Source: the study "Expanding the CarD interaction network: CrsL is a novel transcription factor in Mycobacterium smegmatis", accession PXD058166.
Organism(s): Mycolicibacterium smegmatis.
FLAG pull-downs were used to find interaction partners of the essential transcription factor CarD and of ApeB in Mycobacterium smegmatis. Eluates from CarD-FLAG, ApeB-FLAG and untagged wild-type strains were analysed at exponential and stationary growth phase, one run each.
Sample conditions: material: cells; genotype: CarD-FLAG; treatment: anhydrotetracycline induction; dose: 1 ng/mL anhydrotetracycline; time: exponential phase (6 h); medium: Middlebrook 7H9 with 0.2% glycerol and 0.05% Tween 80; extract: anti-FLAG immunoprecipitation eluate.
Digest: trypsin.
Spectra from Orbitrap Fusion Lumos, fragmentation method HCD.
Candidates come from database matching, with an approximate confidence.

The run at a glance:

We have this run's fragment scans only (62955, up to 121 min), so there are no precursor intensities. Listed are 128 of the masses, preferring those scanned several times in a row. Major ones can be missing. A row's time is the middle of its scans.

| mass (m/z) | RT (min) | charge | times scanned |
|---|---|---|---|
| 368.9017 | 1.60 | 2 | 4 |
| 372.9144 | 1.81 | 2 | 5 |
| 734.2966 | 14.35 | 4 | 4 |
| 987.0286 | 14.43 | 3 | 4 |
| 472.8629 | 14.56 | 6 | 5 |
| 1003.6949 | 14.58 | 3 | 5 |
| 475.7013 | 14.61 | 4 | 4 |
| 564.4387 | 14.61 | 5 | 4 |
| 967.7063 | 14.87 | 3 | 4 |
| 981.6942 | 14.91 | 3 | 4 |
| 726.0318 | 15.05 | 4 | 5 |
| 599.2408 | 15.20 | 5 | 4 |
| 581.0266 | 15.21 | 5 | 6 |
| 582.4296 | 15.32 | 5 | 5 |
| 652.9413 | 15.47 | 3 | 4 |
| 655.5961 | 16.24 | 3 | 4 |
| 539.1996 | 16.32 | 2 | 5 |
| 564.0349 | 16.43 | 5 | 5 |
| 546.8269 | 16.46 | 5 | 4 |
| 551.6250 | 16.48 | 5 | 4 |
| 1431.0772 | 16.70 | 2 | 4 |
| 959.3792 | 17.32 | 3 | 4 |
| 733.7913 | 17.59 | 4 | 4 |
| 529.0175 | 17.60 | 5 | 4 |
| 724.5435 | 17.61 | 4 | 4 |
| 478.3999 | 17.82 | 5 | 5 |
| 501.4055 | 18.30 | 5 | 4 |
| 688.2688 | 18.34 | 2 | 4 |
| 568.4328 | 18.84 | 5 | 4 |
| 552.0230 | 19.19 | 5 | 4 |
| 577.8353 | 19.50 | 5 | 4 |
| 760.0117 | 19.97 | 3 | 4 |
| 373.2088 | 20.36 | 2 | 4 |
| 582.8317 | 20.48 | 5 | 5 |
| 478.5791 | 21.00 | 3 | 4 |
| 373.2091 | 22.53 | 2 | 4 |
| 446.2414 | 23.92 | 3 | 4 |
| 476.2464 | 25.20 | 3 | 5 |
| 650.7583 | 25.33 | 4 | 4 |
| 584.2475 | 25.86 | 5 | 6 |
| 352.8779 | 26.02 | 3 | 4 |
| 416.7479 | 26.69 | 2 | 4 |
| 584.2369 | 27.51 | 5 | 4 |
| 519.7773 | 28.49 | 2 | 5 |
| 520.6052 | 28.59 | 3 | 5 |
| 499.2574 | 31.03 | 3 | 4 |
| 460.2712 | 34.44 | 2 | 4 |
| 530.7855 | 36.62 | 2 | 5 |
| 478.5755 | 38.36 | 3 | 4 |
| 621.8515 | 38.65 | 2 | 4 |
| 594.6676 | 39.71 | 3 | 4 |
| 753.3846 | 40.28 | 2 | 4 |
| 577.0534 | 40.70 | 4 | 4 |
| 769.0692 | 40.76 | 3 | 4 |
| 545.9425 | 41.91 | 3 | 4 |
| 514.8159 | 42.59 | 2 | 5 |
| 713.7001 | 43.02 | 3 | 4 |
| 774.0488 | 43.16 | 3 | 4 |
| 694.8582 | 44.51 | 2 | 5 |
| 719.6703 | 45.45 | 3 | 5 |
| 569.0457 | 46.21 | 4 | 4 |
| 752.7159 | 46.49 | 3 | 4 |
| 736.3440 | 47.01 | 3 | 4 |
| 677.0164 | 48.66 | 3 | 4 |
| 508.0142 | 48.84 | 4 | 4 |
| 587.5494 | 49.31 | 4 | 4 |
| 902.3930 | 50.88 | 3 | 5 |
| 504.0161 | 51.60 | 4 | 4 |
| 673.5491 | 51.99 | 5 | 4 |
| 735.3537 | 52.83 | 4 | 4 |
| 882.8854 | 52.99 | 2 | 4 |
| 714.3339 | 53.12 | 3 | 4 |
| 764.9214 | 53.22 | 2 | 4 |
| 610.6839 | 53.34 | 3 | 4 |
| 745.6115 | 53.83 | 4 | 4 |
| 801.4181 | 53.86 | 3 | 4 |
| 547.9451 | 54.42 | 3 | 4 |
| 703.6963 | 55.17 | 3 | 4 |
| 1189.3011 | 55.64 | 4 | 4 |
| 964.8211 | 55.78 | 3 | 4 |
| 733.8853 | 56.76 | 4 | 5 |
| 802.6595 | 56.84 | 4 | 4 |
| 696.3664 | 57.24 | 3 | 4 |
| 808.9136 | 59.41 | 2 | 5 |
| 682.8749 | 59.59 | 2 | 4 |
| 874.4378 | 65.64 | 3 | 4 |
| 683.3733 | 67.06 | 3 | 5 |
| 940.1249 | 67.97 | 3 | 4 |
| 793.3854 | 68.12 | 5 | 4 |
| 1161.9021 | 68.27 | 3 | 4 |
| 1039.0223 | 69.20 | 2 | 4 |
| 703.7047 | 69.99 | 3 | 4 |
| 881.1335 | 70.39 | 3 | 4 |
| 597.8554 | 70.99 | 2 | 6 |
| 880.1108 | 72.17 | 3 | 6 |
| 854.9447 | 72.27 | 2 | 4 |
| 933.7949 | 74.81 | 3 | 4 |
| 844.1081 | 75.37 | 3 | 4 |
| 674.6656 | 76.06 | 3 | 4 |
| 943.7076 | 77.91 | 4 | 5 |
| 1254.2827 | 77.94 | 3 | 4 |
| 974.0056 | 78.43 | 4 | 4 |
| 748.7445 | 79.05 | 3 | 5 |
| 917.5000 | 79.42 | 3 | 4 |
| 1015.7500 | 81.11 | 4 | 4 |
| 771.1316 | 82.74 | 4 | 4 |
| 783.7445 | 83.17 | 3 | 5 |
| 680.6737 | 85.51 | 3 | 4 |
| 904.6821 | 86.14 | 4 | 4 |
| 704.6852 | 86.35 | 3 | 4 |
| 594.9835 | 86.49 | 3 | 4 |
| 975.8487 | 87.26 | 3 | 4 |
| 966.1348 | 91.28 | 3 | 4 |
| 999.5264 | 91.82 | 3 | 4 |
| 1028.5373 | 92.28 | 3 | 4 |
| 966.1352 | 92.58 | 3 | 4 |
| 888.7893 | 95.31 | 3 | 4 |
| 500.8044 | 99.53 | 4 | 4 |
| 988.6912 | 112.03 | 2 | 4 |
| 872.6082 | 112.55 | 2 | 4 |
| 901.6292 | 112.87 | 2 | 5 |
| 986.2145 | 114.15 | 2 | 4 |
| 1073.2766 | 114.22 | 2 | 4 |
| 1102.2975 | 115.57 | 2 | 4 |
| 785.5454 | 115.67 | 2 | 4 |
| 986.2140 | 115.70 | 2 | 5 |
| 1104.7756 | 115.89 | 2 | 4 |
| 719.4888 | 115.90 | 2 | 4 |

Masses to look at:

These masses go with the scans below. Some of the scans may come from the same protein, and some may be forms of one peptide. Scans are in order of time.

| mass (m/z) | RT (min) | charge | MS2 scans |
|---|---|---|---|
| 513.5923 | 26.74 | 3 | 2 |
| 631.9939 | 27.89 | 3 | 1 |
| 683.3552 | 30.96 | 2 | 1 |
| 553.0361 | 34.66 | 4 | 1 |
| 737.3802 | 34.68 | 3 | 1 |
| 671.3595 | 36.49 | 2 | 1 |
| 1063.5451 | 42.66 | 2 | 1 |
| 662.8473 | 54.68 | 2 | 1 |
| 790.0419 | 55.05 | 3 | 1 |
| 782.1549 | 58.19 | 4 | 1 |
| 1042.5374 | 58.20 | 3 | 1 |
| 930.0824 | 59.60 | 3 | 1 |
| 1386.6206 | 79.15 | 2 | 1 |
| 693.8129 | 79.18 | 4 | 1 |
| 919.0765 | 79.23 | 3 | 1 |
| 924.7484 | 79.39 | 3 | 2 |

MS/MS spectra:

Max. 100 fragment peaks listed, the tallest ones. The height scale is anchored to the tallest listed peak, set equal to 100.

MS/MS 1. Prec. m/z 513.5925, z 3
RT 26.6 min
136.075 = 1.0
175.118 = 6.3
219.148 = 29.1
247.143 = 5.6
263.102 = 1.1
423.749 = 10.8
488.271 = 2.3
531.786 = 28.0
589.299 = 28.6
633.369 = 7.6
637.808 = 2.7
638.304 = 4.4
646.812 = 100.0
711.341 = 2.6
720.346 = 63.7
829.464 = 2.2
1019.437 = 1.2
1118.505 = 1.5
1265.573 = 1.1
Putative IDs:
#1 VFDDSEGRPVYVR (confident)
Ions assigned:
136.075 imm. Y
175.118 y(1)
219.148 a(2)
247.143 b(2)
263.102 int. FD
423.749 y(7)^2
488.271 y(8)^2
531.786 y(9)^2
589.299 y(10)^2
633.369 y(5)
637.808 y(11)-H2O^2
638.304 y(11)-NH3^2
646.812 y(11)^2
711.341 y(12)-H2O^2
720.346 y(12)^2
829.464 y(7)-NH3
1265.573 b(11)

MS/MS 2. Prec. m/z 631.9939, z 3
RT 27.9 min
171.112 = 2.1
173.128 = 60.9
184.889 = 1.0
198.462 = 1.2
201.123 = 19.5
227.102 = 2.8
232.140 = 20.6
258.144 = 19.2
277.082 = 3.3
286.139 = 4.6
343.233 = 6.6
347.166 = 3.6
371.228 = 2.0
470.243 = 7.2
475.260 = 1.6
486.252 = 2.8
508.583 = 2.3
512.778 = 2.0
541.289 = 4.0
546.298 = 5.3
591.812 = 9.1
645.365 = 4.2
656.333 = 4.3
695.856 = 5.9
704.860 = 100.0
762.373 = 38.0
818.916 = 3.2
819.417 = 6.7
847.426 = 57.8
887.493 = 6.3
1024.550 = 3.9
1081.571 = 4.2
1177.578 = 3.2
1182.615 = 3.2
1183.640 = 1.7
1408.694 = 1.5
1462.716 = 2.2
Putative IDs:
#1 SLGIDPETGHEIVAKDGR (confident)
Ions assigned:
171.112 int. LG
173.128 a(2)
201.123 b(2)
227.102 int. PE
232.140 y(2)
258.144 b(3)
286.139 int. GID
343.233 a(4)
347.166 y(3)
371.228 b(4)
475.260 y(4)
486.252 b(5)
512.778 y(9)^2
541.289 y(10)^2
546.298 y(5)
591.812 y(11)^2
645.365 y(6)
656.333 y(12)^2
695.856 y(13)-H2O^2
704.860 y(13)^2
762.373 y(14)^2
818.916 y(15)^2
847.426 y(16)^2
887.493 y(8)
1024.550 y(9)
1081.571 y(10)
1182.615 y(11)

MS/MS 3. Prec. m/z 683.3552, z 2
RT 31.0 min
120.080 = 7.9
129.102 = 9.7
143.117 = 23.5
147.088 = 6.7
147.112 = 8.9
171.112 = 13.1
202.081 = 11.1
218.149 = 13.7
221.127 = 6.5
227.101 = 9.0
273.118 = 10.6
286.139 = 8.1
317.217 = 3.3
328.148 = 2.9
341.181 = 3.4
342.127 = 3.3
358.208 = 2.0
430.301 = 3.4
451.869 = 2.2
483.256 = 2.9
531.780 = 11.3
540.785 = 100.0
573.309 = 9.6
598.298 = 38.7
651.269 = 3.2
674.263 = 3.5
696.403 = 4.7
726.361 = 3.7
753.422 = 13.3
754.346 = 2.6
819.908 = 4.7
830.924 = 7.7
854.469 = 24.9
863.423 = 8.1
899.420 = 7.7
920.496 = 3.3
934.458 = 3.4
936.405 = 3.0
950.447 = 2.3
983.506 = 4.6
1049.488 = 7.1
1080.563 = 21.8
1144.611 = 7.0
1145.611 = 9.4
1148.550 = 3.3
Putative IDs:
#1 GIDPETGHEIVAK (confident)
Ions assigned:
129.102 y(1)-H2O
143.117 a(2)
147.112 y(1)
171.112 b(2)
218.149 y(2)
227.101 int. PE
286.139 b(3)
317.217 y(3)
328.148 int. PET
342.127 int. DPE
430.301 y(4)
483.256 y(9)-H2O^2
531.780 y(10)-H2O^2
540.785 y(10)^2
598.298 y(11)^2
651.269 int. PETGHE
696.403 y(6)
753.422 y(7)
854.469 y(8)
936.405 b(9)
983.506 y(9)
1049.488 b(10)
1080.563 y(10)
1148.550 b(11)

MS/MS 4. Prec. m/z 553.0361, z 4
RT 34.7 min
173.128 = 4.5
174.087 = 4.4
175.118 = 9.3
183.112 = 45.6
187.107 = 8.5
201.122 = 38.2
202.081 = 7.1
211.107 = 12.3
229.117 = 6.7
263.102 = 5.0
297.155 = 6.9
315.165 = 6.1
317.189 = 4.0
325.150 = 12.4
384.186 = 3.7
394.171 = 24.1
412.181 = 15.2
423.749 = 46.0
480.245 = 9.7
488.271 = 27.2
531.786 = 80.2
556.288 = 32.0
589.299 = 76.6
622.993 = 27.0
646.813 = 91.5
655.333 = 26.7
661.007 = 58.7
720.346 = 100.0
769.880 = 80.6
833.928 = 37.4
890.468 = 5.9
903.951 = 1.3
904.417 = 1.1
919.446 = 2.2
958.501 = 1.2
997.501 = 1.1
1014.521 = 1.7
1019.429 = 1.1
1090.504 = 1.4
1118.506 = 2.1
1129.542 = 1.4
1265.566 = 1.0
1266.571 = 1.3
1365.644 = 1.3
Against scan 1, the neutral mass is about 670.36 Da heavier. Shared peaks include that scan's y(1), y(7)^2, y(8)^2, y(9)^2, y(10)^2, y(11)^2 and y(12)^2.
Putative IDs:
#1 EVNSIKVFDDSEGRPVYVR (confident)
Ions assigned:
174.087 int. NS-CO
175.118 y(1)
201.122 a(2)
202.081 int. NS
211.107 b(2)-H2O
229.117 b(2)
263.102 int. FD
315.165 a(3)
317.189 y(5)^2
325.150 b(3)-H2O
412.181 b(4)-H2O
423.749 y(7)^2
488.271 y(8)^2
531.786 y(9)^2
556.288 y(14)^3
589.299 y(10)^2
622.993 y(16)^3
646.813 y(11)^2
661.007 y(17)^3
720.346 y(12)^2
769.880 y(13)^2
833.928 y(14)^2
890.468 y(15)^2
958.501 y(8)-NH3
1014.521 b(9)-H2O
1129.542 b(10)-H2O

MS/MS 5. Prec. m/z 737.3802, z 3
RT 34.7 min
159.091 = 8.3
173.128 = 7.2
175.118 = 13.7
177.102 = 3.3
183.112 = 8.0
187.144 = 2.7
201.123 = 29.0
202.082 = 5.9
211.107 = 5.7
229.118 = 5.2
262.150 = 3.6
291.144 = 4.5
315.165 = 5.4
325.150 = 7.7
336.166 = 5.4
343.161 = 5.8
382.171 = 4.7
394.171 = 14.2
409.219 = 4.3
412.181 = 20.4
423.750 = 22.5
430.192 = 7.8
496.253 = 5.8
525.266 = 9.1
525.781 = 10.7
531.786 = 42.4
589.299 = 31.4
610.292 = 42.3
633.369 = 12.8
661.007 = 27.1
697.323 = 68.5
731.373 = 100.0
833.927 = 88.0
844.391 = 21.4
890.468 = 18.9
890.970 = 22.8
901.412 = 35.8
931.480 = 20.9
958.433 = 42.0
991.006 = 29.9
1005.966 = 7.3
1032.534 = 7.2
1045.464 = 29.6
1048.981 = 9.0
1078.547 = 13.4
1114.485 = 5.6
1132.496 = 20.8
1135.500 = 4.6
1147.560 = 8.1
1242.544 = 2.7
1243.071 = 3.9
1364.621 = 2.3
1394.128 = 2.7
Putative IDs:
#1 EVNSIKVFDDSEGRPVYVR as its M+1 isotope (confident)
Ions assigned:
175.118 y(1)
201.123 a(2)
202.082 int. NS
211.107 b(2)-H2O
229.118 b(2)
315.165 a(3)
325.150 b(3)-H2O
343.161 b(3)
412.181 b(4)-H2O
423.750 y(7)^2
430.192 b(4)
525.266 b(5)-H2O
531.786 y(9)^2
589.299 y(10)^2
633.369 y(5)
661.007 y(17)^3
731.373 precursor-NH3^3
833.927 y(14)^2
890.468 y(15)^2
890.970 y(15)^2+i
991.006 y(17)^2
1032.534 b(9)
1147.560 b(10)

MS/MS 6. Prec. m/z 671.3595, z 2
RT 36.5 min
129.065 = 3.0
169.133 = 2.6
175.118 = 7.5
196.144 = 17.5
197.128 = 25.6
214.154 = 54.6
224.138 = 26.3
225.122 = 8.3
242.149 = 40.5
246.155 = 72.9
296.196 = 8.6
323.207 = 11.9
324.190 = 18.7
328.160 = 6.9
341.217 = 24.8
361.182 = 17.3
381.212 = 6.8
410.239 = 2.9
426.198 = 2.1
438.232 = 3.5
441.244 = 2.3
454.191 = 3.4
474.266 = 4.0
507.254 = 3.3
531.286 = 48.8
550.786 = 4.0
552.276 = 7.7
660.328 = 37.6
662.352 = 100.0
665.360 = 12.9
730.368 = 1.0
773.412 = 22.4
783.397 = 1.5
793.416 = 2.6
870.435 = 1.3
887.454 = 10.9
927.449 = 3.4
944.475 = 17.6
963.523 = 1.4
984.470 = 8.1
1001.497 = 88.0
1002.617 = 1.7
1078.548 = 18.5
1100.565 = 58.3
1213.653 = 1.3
Putative IDs:
#1 QLVGGNLEGIDAR (confident)
Ions assigned:
175.118 y(1)
214.154 a(2)
224.138 b(2)-H2O
225.122 b(2)-NH3
242.149 b(2)
246.155 y(2)
323.207 b(3)-H2O
324.190 b(3)-NH3
328.160 int. VGGN
341.217 b(3)
361.182 y(3)
381.212 b(4)-NH3
438.232 b(5)-NH3
474.266 y(4)
531.286 y(5)
550.786 y(11)^2
552.276 b(6)-NH3
660.328 y(6)
662.352 precursor-H2O^2
665.360 b(7)-NH3
773.412 y(7)
793.416 b(8)-H2O
870.435 y(8)-NH3
887.454 y(8)
927.449 y(9)-NH3
944.475 y(9)
963.523 b(10)-H2O
984.470 y(10)-NH3
1001.497 y(10)
1078.548 b(11)-H2O
1100.565 y(11)
1213.653 y(12)

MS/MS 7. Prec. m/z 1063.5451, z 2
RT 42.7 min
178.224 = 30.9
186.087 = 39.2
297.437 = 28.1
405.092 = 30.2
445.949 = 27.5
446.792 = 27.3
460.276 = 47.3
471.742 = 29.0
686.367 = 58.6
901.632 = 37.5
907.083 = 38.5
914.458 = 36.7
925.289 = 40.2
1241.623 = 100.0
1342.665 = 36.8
Putative IDs:
#1 ANLKEDLTPDELTPELAEK (fairly confident)
Ions assigned:
186.087 b(2)
460.276 y(4)
686.367 y(6)
914.458 y(16)^2
1241.623 y(11)
1342.665 y(12)

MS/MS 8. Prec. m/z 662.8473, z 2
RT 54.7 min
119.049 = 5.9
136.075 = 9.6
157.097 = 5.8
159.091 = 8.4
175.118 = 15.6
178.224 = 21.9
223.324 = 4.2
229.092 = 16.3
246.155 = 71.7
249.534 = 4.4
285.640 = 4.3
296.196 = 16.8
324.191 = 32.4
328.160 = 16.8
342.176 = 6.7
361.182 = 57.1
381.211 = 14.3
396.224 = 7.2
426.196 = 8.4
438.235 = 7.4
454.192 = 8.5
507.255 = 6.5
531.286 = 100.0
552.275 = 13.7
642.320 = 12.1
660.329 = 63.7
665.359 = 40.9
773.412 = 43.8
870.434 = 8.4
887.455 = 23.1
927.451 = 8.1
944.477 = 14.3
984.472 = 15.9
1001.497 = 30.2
Against scan 6, the neutral mass is about 17.02 Da lighter. The peaks in common include scan 6's y(2), y(3), y(5), y(6), y(7), y(8), y(9) and y(10). Moved by the same mass: that scan's b(3) to 324.191.
Putative IDs:
#1 (pyro)-QLVGGNLEGIDAR (confident)
Ions assigned:
157.097 int. VG
175.118 y(1)
229.092 int. GGN
246.155 y(2)
296.196 a(3)
324.191 b(3)
328.160 int. VGGN
342.176 int. GGNL
361.182 y(3)
381.211 b(4)
438.235 b(5)
531.286 y(5)
552.275 b(6)
642.320 y(6)-H2O
660.329 y(6)
665.359 b(7)
773.412 y(7)
870.434 y(8)-NH3
887.455 y(8)
927.451 y(9)-NH3
944.477 y(9)
984.472 y(10)-NH3
1001.497 y(10)

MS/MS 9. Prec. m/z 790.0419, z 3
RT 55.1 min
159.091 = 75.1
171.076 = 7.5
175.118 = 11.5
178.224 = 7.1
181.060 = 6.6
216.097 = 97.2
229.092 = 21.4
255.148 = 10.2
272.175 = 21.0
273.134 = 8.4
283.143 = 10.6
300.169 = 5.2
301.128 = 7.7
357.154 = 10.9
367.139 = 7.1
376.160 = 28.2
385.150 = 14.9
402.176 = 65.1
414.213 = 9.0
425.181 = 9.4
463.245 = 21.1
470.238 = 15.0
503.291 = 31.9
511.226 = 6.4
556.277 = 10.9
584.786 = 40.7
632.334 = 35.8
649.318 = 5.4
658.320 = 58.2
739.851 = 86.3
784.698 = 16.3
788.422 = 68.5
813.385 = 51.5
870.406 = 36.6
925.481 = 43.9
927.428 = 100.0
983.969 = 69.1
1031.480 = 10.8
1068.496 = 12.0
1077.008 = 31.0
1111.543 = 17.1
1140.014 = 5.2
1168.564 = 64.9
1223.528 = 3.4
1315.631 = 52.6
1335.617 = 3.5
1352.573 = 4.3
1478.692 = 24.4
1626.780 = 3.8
Putative IDs:
#1 TNWLNNFYFGGEHGVEGSIAR (confident)
Ions assigned:
159.091 imm. W
175.118 y(1)
216.097 b(2)
229.092 int. NN
272.175 int. WL-CO
273.134 int. NW-CO
300.169 int. WL
301.128 int. NW
376.160 int. NNF
385.150 b(3)-NH3
402.176 b(3)
414.213 int. NWL
425.181 int. NFY
463.245 y(9)^2
503.291 y(5)
556.277 y(11)^2
584.786 y(12)^2
632.334 y(6)
649.318 y(13)-H2O^2
658.320 y(13)^2
739.851 y(14)^2
788.422 y(8)
813.385 y(15)^2
870.406 y(16)^2
925.481 y(9)
927.428 y(17)^2
983.969 y(18)^2
1068.496 y(19)-NH3^2
1077.008 y(19)^2
1111.543 y(11)
1168.564 y(12)
1315.631 y(13)
1478.692 y(14)

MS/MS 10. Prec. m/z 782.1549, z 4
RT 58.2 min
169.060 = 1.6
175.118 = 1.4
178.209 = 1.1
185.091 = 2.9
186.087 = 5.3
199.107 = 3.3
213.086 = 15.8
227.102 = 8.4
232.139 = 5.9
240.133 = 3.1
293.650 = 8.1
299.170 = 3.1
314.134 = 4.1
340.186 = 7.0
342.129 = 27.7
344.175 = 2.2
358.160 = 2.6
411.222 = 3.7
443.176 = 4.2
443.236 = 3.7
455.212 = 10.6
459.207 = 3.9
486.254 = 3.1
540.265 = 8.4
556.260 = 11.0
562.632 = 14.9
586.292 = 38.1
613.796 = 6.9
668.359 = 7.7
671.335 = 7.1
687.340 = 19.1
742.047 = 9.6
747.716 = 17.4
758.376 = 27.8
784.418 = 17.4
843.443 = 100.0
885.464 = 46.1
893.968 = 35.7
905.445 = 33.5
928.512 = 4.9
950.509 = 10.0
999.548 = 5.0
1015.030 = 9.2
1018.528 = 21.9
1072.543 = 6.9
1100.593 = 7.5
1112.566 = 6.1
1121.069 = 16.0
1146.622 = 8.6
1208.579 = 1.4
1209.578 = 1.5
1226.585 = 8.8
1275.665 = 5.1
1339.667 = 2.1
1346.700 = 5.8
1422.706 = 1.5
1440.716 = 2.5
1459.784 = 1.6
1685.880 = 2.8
Compared with scan 7, the neutral mass is about 999.51 Da heavier. Recurring here: scan 7's b(2). Moved by the same mass: scan 7's y(4) to 1459.784 (y(13) here), y(6) to 1685.880 (y(15) here).
Putative IDs:
#1 ANLKEDLTPDELTPELAEKLFATPQEGR (confident)
Ions assigned:
169.060 b(2)-NH3
175.118 y(1)
185.091 int. PD-CO
186.087 b(2)
199.107 int. TP
213.086 int. PD
227.102 int. PE
232.139 y(2)
293.650 y(5)^2
299.170 b(3)
314.134 int. TPD
340.186 int. PEL
342.129 int. PDE
344.175 y(6)^2
358.160 int. EDL
411.222 int. PELA
443.176 int. TPDE
443.236 b(8)^2
455.212 int. PDEL
459.207 int. EDLT
486.254 int. LKED
540.265 b(10)-H2O^2
556.260 int. PDELT
562.632 y(15)^3
586.292 y(5)
613.796 b(11)^2
668.359 int. PELAEK
671.335 b(6)
687.340 y(6)
747.716 y(20)^3
758.376 y(7)
784.418 b(7)
843.443 y(15)^2
885.464 b(8)
893.968 y(16)^2
905.445 y(8)
950.509 y(17)^2
1015.030 y(18)^2
1018.528 y(9)
1072.543 y(19)^2
1112.566 y(20)-NH3^2
1121.069 y(20)^2
1146.622 y(10)
1208.579 b(11)-H2O
1209.578 b(11)-H2O+i
1226.585 b(11)
1275.665 y(11)
1339.667 b(12)
1346.700 y(12)
1422.706 b(13)-H2O
1440.716 b(13)
1459.784 y(13)
1685.880 y(15)

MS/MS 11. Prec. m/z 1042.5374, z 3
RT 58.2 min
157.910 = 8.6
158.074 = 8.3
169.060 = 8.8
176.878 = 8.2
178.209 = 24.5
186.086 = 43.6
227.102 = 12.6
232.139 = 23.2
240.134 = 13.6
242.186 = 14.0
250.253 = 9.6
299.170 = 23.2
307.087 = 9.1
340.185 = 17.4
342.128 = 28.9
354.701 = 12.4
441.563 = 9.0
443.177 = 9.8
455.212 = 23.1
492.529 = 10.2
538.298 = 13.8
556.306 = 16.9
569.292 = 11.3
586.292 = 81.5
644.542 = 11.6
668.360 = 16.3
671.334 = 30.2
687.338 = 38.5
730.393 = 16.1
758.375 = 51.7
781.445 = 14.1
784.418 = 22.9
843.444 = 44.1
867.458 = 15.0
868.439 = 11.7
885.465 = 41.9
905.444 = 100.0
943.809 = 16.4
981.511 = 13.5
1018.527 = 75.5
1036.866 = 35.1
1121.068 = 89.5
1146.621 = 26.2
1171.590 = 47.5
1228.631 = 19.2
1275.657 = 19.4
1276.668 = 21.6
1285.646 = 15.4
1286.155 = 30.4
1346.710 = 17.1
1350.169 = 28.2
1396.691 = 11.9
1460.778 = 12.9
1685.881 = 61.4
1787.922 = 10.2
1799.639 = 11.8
The same neutral mass as scan 10, in a different charge state and at about the same time. Recurring here: scan 10's y(8), y(9), y(10), y(11), y(12), y(15), y(15)^2 and y(20)^2.
Putative IDs:
#1 ANLKEDLTPDELTPELAEKLFATPQEGR (confident)
Ions assigned:
169.060 b(2)-NH3
186.086 b(2)
227.102 int. PE
232.139 y(2)
242.186 int. LK
299.170 b(3)
340.185 int. PEL
342.128 int. PDE
443.177 int. TPDE
455.212 int. PDEL
538.298 b(5)-H2O
556.306 b(5)
586.292 y(5)
668.360 int. PELAEK
671.334 b(6)
687.338 y(6)
730.393 y(13)^2
758.375 y(7)
784.418 b(7)
843.444 y(15)^2
867.458 b(8)-H2O
868.439 b(8)-NH3
885.465 b(8)
905.444 y(8)
1018.527 y(9)
1036.866 precursor-NH3^3
1121.068 y(20)^2
1146.621 y(10)
1171.590 y(21)^2
1275.657 y(11)
1276.668 y(11)+i
1285.646 y(23)^2
1286.155 y(23)^2+i
1346.710 y(12)
1350.169 y(24)^2
1685.881 y(15)

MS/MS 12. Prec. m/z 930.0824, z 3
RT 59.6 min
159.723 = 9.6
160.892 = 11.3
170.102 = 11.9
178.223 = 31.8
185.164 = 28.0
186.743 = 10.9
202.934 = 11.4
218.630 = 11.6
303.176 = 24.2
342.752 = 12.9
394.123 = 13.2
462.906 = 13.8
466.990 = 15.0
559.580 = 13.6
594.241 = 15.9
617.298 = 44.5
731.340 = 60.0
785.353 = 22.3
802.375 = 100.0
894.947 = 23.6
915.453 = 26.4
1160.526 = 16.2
Putative IDs:
#1 LVDYDFTAAM(ox)EDELDEIANGQEQR (tentative)
Ions assigned:
185.164 a(2)
303.176 y(2)
394.123 int. DYD
617.298 y(5)
731.340 y(6)
785.353 y(7)-NH3
802.375 y(7)
915.453 y(8)

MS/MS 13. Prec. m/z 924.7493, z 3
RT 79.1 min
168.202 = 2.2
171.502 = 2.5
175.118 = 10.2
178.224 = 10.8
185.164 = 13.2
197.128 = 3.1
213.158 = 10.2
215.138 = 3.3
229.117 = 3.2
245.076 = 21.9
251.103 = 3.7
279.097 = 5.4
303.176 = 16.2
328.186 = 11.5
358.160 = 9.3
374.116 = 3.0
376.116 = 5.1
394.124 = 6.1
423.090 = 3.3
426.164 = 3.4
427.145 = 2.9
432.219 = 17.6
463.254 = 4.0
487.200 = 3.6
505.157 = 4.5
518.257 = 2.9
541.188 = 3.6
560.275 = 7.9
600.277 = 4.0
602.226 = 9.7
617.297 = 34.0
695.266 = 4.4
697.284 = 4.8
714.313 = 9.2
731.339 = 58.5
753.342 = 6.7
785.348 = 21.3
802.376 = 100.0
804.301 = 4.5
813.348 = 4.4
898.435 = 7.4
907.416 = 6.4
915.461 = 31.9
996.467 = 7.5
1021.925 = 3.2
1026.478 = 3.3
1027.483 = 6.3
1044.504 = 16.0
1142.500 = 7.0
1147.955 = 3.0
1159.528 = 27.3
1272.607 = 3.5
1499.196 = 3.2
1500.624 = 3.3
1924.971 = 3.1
Putative IDs:
#1 LVDYDFTAAMEDELDEIANGQEQR (confident)
Ions assigned:
175.118 y(1)
185.164 a(2)
213.158 b(2)
229.117 int. LD
245.076 int. ED
251.103 int. DY-CO
279.097 int. DY
303.176 y(2)
328.186 b(3)
358.160 int. DEL
374.116 int. EDE
376.116 int. MED
394.124 int. DYD
426.164 int. YDF
432.219 y(3)
487.200 int. EDEL
505.157 int. MEDE
541.188 int. DYDF
560.275 y(4)
617.297 y(5)
714.313 y(6)-NH3
731.339 y(6)
753.342 b(6)
785.348 y(7)-NH3
802.376 y(7)
898.435 y(8)-NH3
907.416 b(8)-H2O
915.461 y(8)
996.467 b(9)
1027.483 y(9)-NH3
1044.504 y(9)
1142.500 y(10)-NH3
1159.528 y(10)
1272.607 y(11)
1500.624 b(13)

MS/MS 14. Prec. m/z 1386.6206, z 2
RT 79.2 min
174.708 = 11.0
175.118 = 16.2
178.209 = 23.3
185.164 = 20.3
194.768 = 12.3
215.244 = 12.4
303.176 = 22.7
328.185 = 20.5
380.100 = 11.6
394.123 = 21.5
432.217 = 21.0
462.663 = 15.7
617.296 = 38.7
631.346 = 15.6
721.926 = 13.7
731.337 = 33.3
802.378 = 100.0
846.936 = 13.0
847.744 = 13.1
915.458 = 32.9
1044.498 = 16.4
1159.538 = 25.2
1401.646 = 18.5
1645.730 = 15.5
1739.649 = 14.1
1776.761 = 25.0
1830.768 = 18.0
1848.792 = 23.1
The same neutral mass as scan 13, in a different charge state and at about the same time. The peaks in common include that scan's y(2), y(3), y(5), y(6), y(7), y(8), y(9) and y(10).
Putative IDs:
#1 LVDYDFTAAMEDELDEIANGQEQR (confident)
Ions assigned:
175.118 y(1)
185.164 a(2)
303.176 y(2)
328.185 b(3)
394.123 int. DYD
432.217 y(3)
617.296 y(5)
731.337 y(6)
802.378 y(7)
915.458 y(8)
1044.498 y(9)
1159.538 y(10)
1401.646 y(12)
1645.730 y(14)
1776.761 y(15)
1830.768 y(16)-NH3

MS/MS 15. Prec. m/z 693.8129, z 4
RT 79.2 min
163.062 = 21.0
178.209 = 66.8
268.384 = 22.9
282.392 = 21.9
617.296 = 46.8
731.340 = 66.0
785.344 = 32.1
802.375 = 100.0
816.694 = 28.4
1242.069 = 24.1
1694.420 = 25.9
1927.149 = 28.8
The same neutral mass as scan 13, at another charge and at about the same time. Shared peaks include scan 13's y(5), y(6) and y(7).
Putative IDs:
#1 LVDYDFTAAMEDELDEIANGQEQR (tentative)
Ions assigned:
617.296 y(5)
731.340 y(6)
785.344 y(7)-NH3
802.375 y(7)

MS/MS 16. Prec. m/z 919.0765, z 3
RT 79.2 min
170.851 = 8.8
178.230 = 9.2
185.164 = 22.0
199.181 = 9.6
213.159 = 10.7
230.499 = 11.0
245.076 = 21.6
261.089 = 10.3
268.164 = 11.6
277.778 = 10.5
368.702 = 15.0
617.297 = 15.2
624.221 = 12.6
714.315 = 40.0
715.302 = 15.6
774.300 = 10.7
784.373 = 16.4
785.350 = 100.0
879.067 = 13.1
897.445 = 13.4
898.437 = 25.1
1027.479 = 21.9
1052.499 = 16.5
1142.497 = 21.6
Putative IDs:
#1 LVDYDFTAAMEDELDEIAN(-nh3)GQEQR (tentative)
Ions assigned:
185.164 a(2)
213.159 b(2)
245.076 int. ED
261.089 int. ME
617.297 y(5)
714.315 y(6)
785.350 y(7)
898.437 y(8)
1027.479 y(9)
1142.497 y(10)

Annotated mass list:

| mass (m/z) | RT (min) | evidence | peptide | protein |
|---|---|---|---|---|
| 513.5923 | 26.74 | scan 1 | VFDDSEGRPVYVR | topA |
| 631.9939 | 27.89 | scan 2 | SLGIDPETGHEIVAKDGR | topA |
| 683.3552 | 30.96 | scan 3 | GIDPETGHEIVAK | topA |
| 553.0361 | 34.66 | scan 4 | EVNSIKVFDDSEGRPVYVR | topA |
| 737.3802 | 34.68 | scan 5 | EVNSIKVFDDSEGRPVYVR as its M+1 isotope | topA |
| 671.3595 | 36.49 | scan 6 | QLVGGNLEGIDAR | topA |
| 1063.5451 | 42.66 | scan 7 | ANLKEDLTPDELTPELAEK | topA |
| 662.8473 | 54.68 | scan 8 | (pyro)-QLVGGNLEGIDAR | topA |
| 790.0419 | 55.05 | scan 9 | TNWLNNFYFGGEHGVEGSIAR | topA |
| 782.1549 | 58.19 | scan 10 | ANLKEDLTPDELTPELAEKLFATPQEGR | topA |
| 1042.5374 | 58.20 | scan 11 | ANLKEDLTPDELTPELAEKLFATPQEGR | topA |
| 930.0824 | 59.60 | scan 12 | LVDYDFTAAM(ox)EDELDEIANGQEQR (uncertain) | topA, if the peptide is right |
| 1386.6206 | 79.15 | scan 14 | LVDYDFTAAMEDELDEIANGQEQR | topA |
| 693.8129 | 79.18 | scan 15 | LVDYDFTAAMEDELDEIANGQEQR (uncertain) | topA, if the peptide is right |
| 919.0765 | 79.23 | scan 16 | LVDYDFTAAMEDELDEIAN(-nh3)GQEQR (only a guess) | topA, if the peptide is right |
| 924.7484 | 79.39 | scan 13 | LVDYDFTAAMEDELDEIANGQEQR | topA |

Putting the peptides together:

- Scans 1, 2, 3, 4, 5, 6, 7, 8, 9, 10, 11, 13 and 14: 9 peptides of DNA topoisomerase 1 (topA, A0R5D9). These scans cover residues 572-616, 622-653 and 679-724 of its 936 residues. Scans 12, 15 and 16 may belong here too.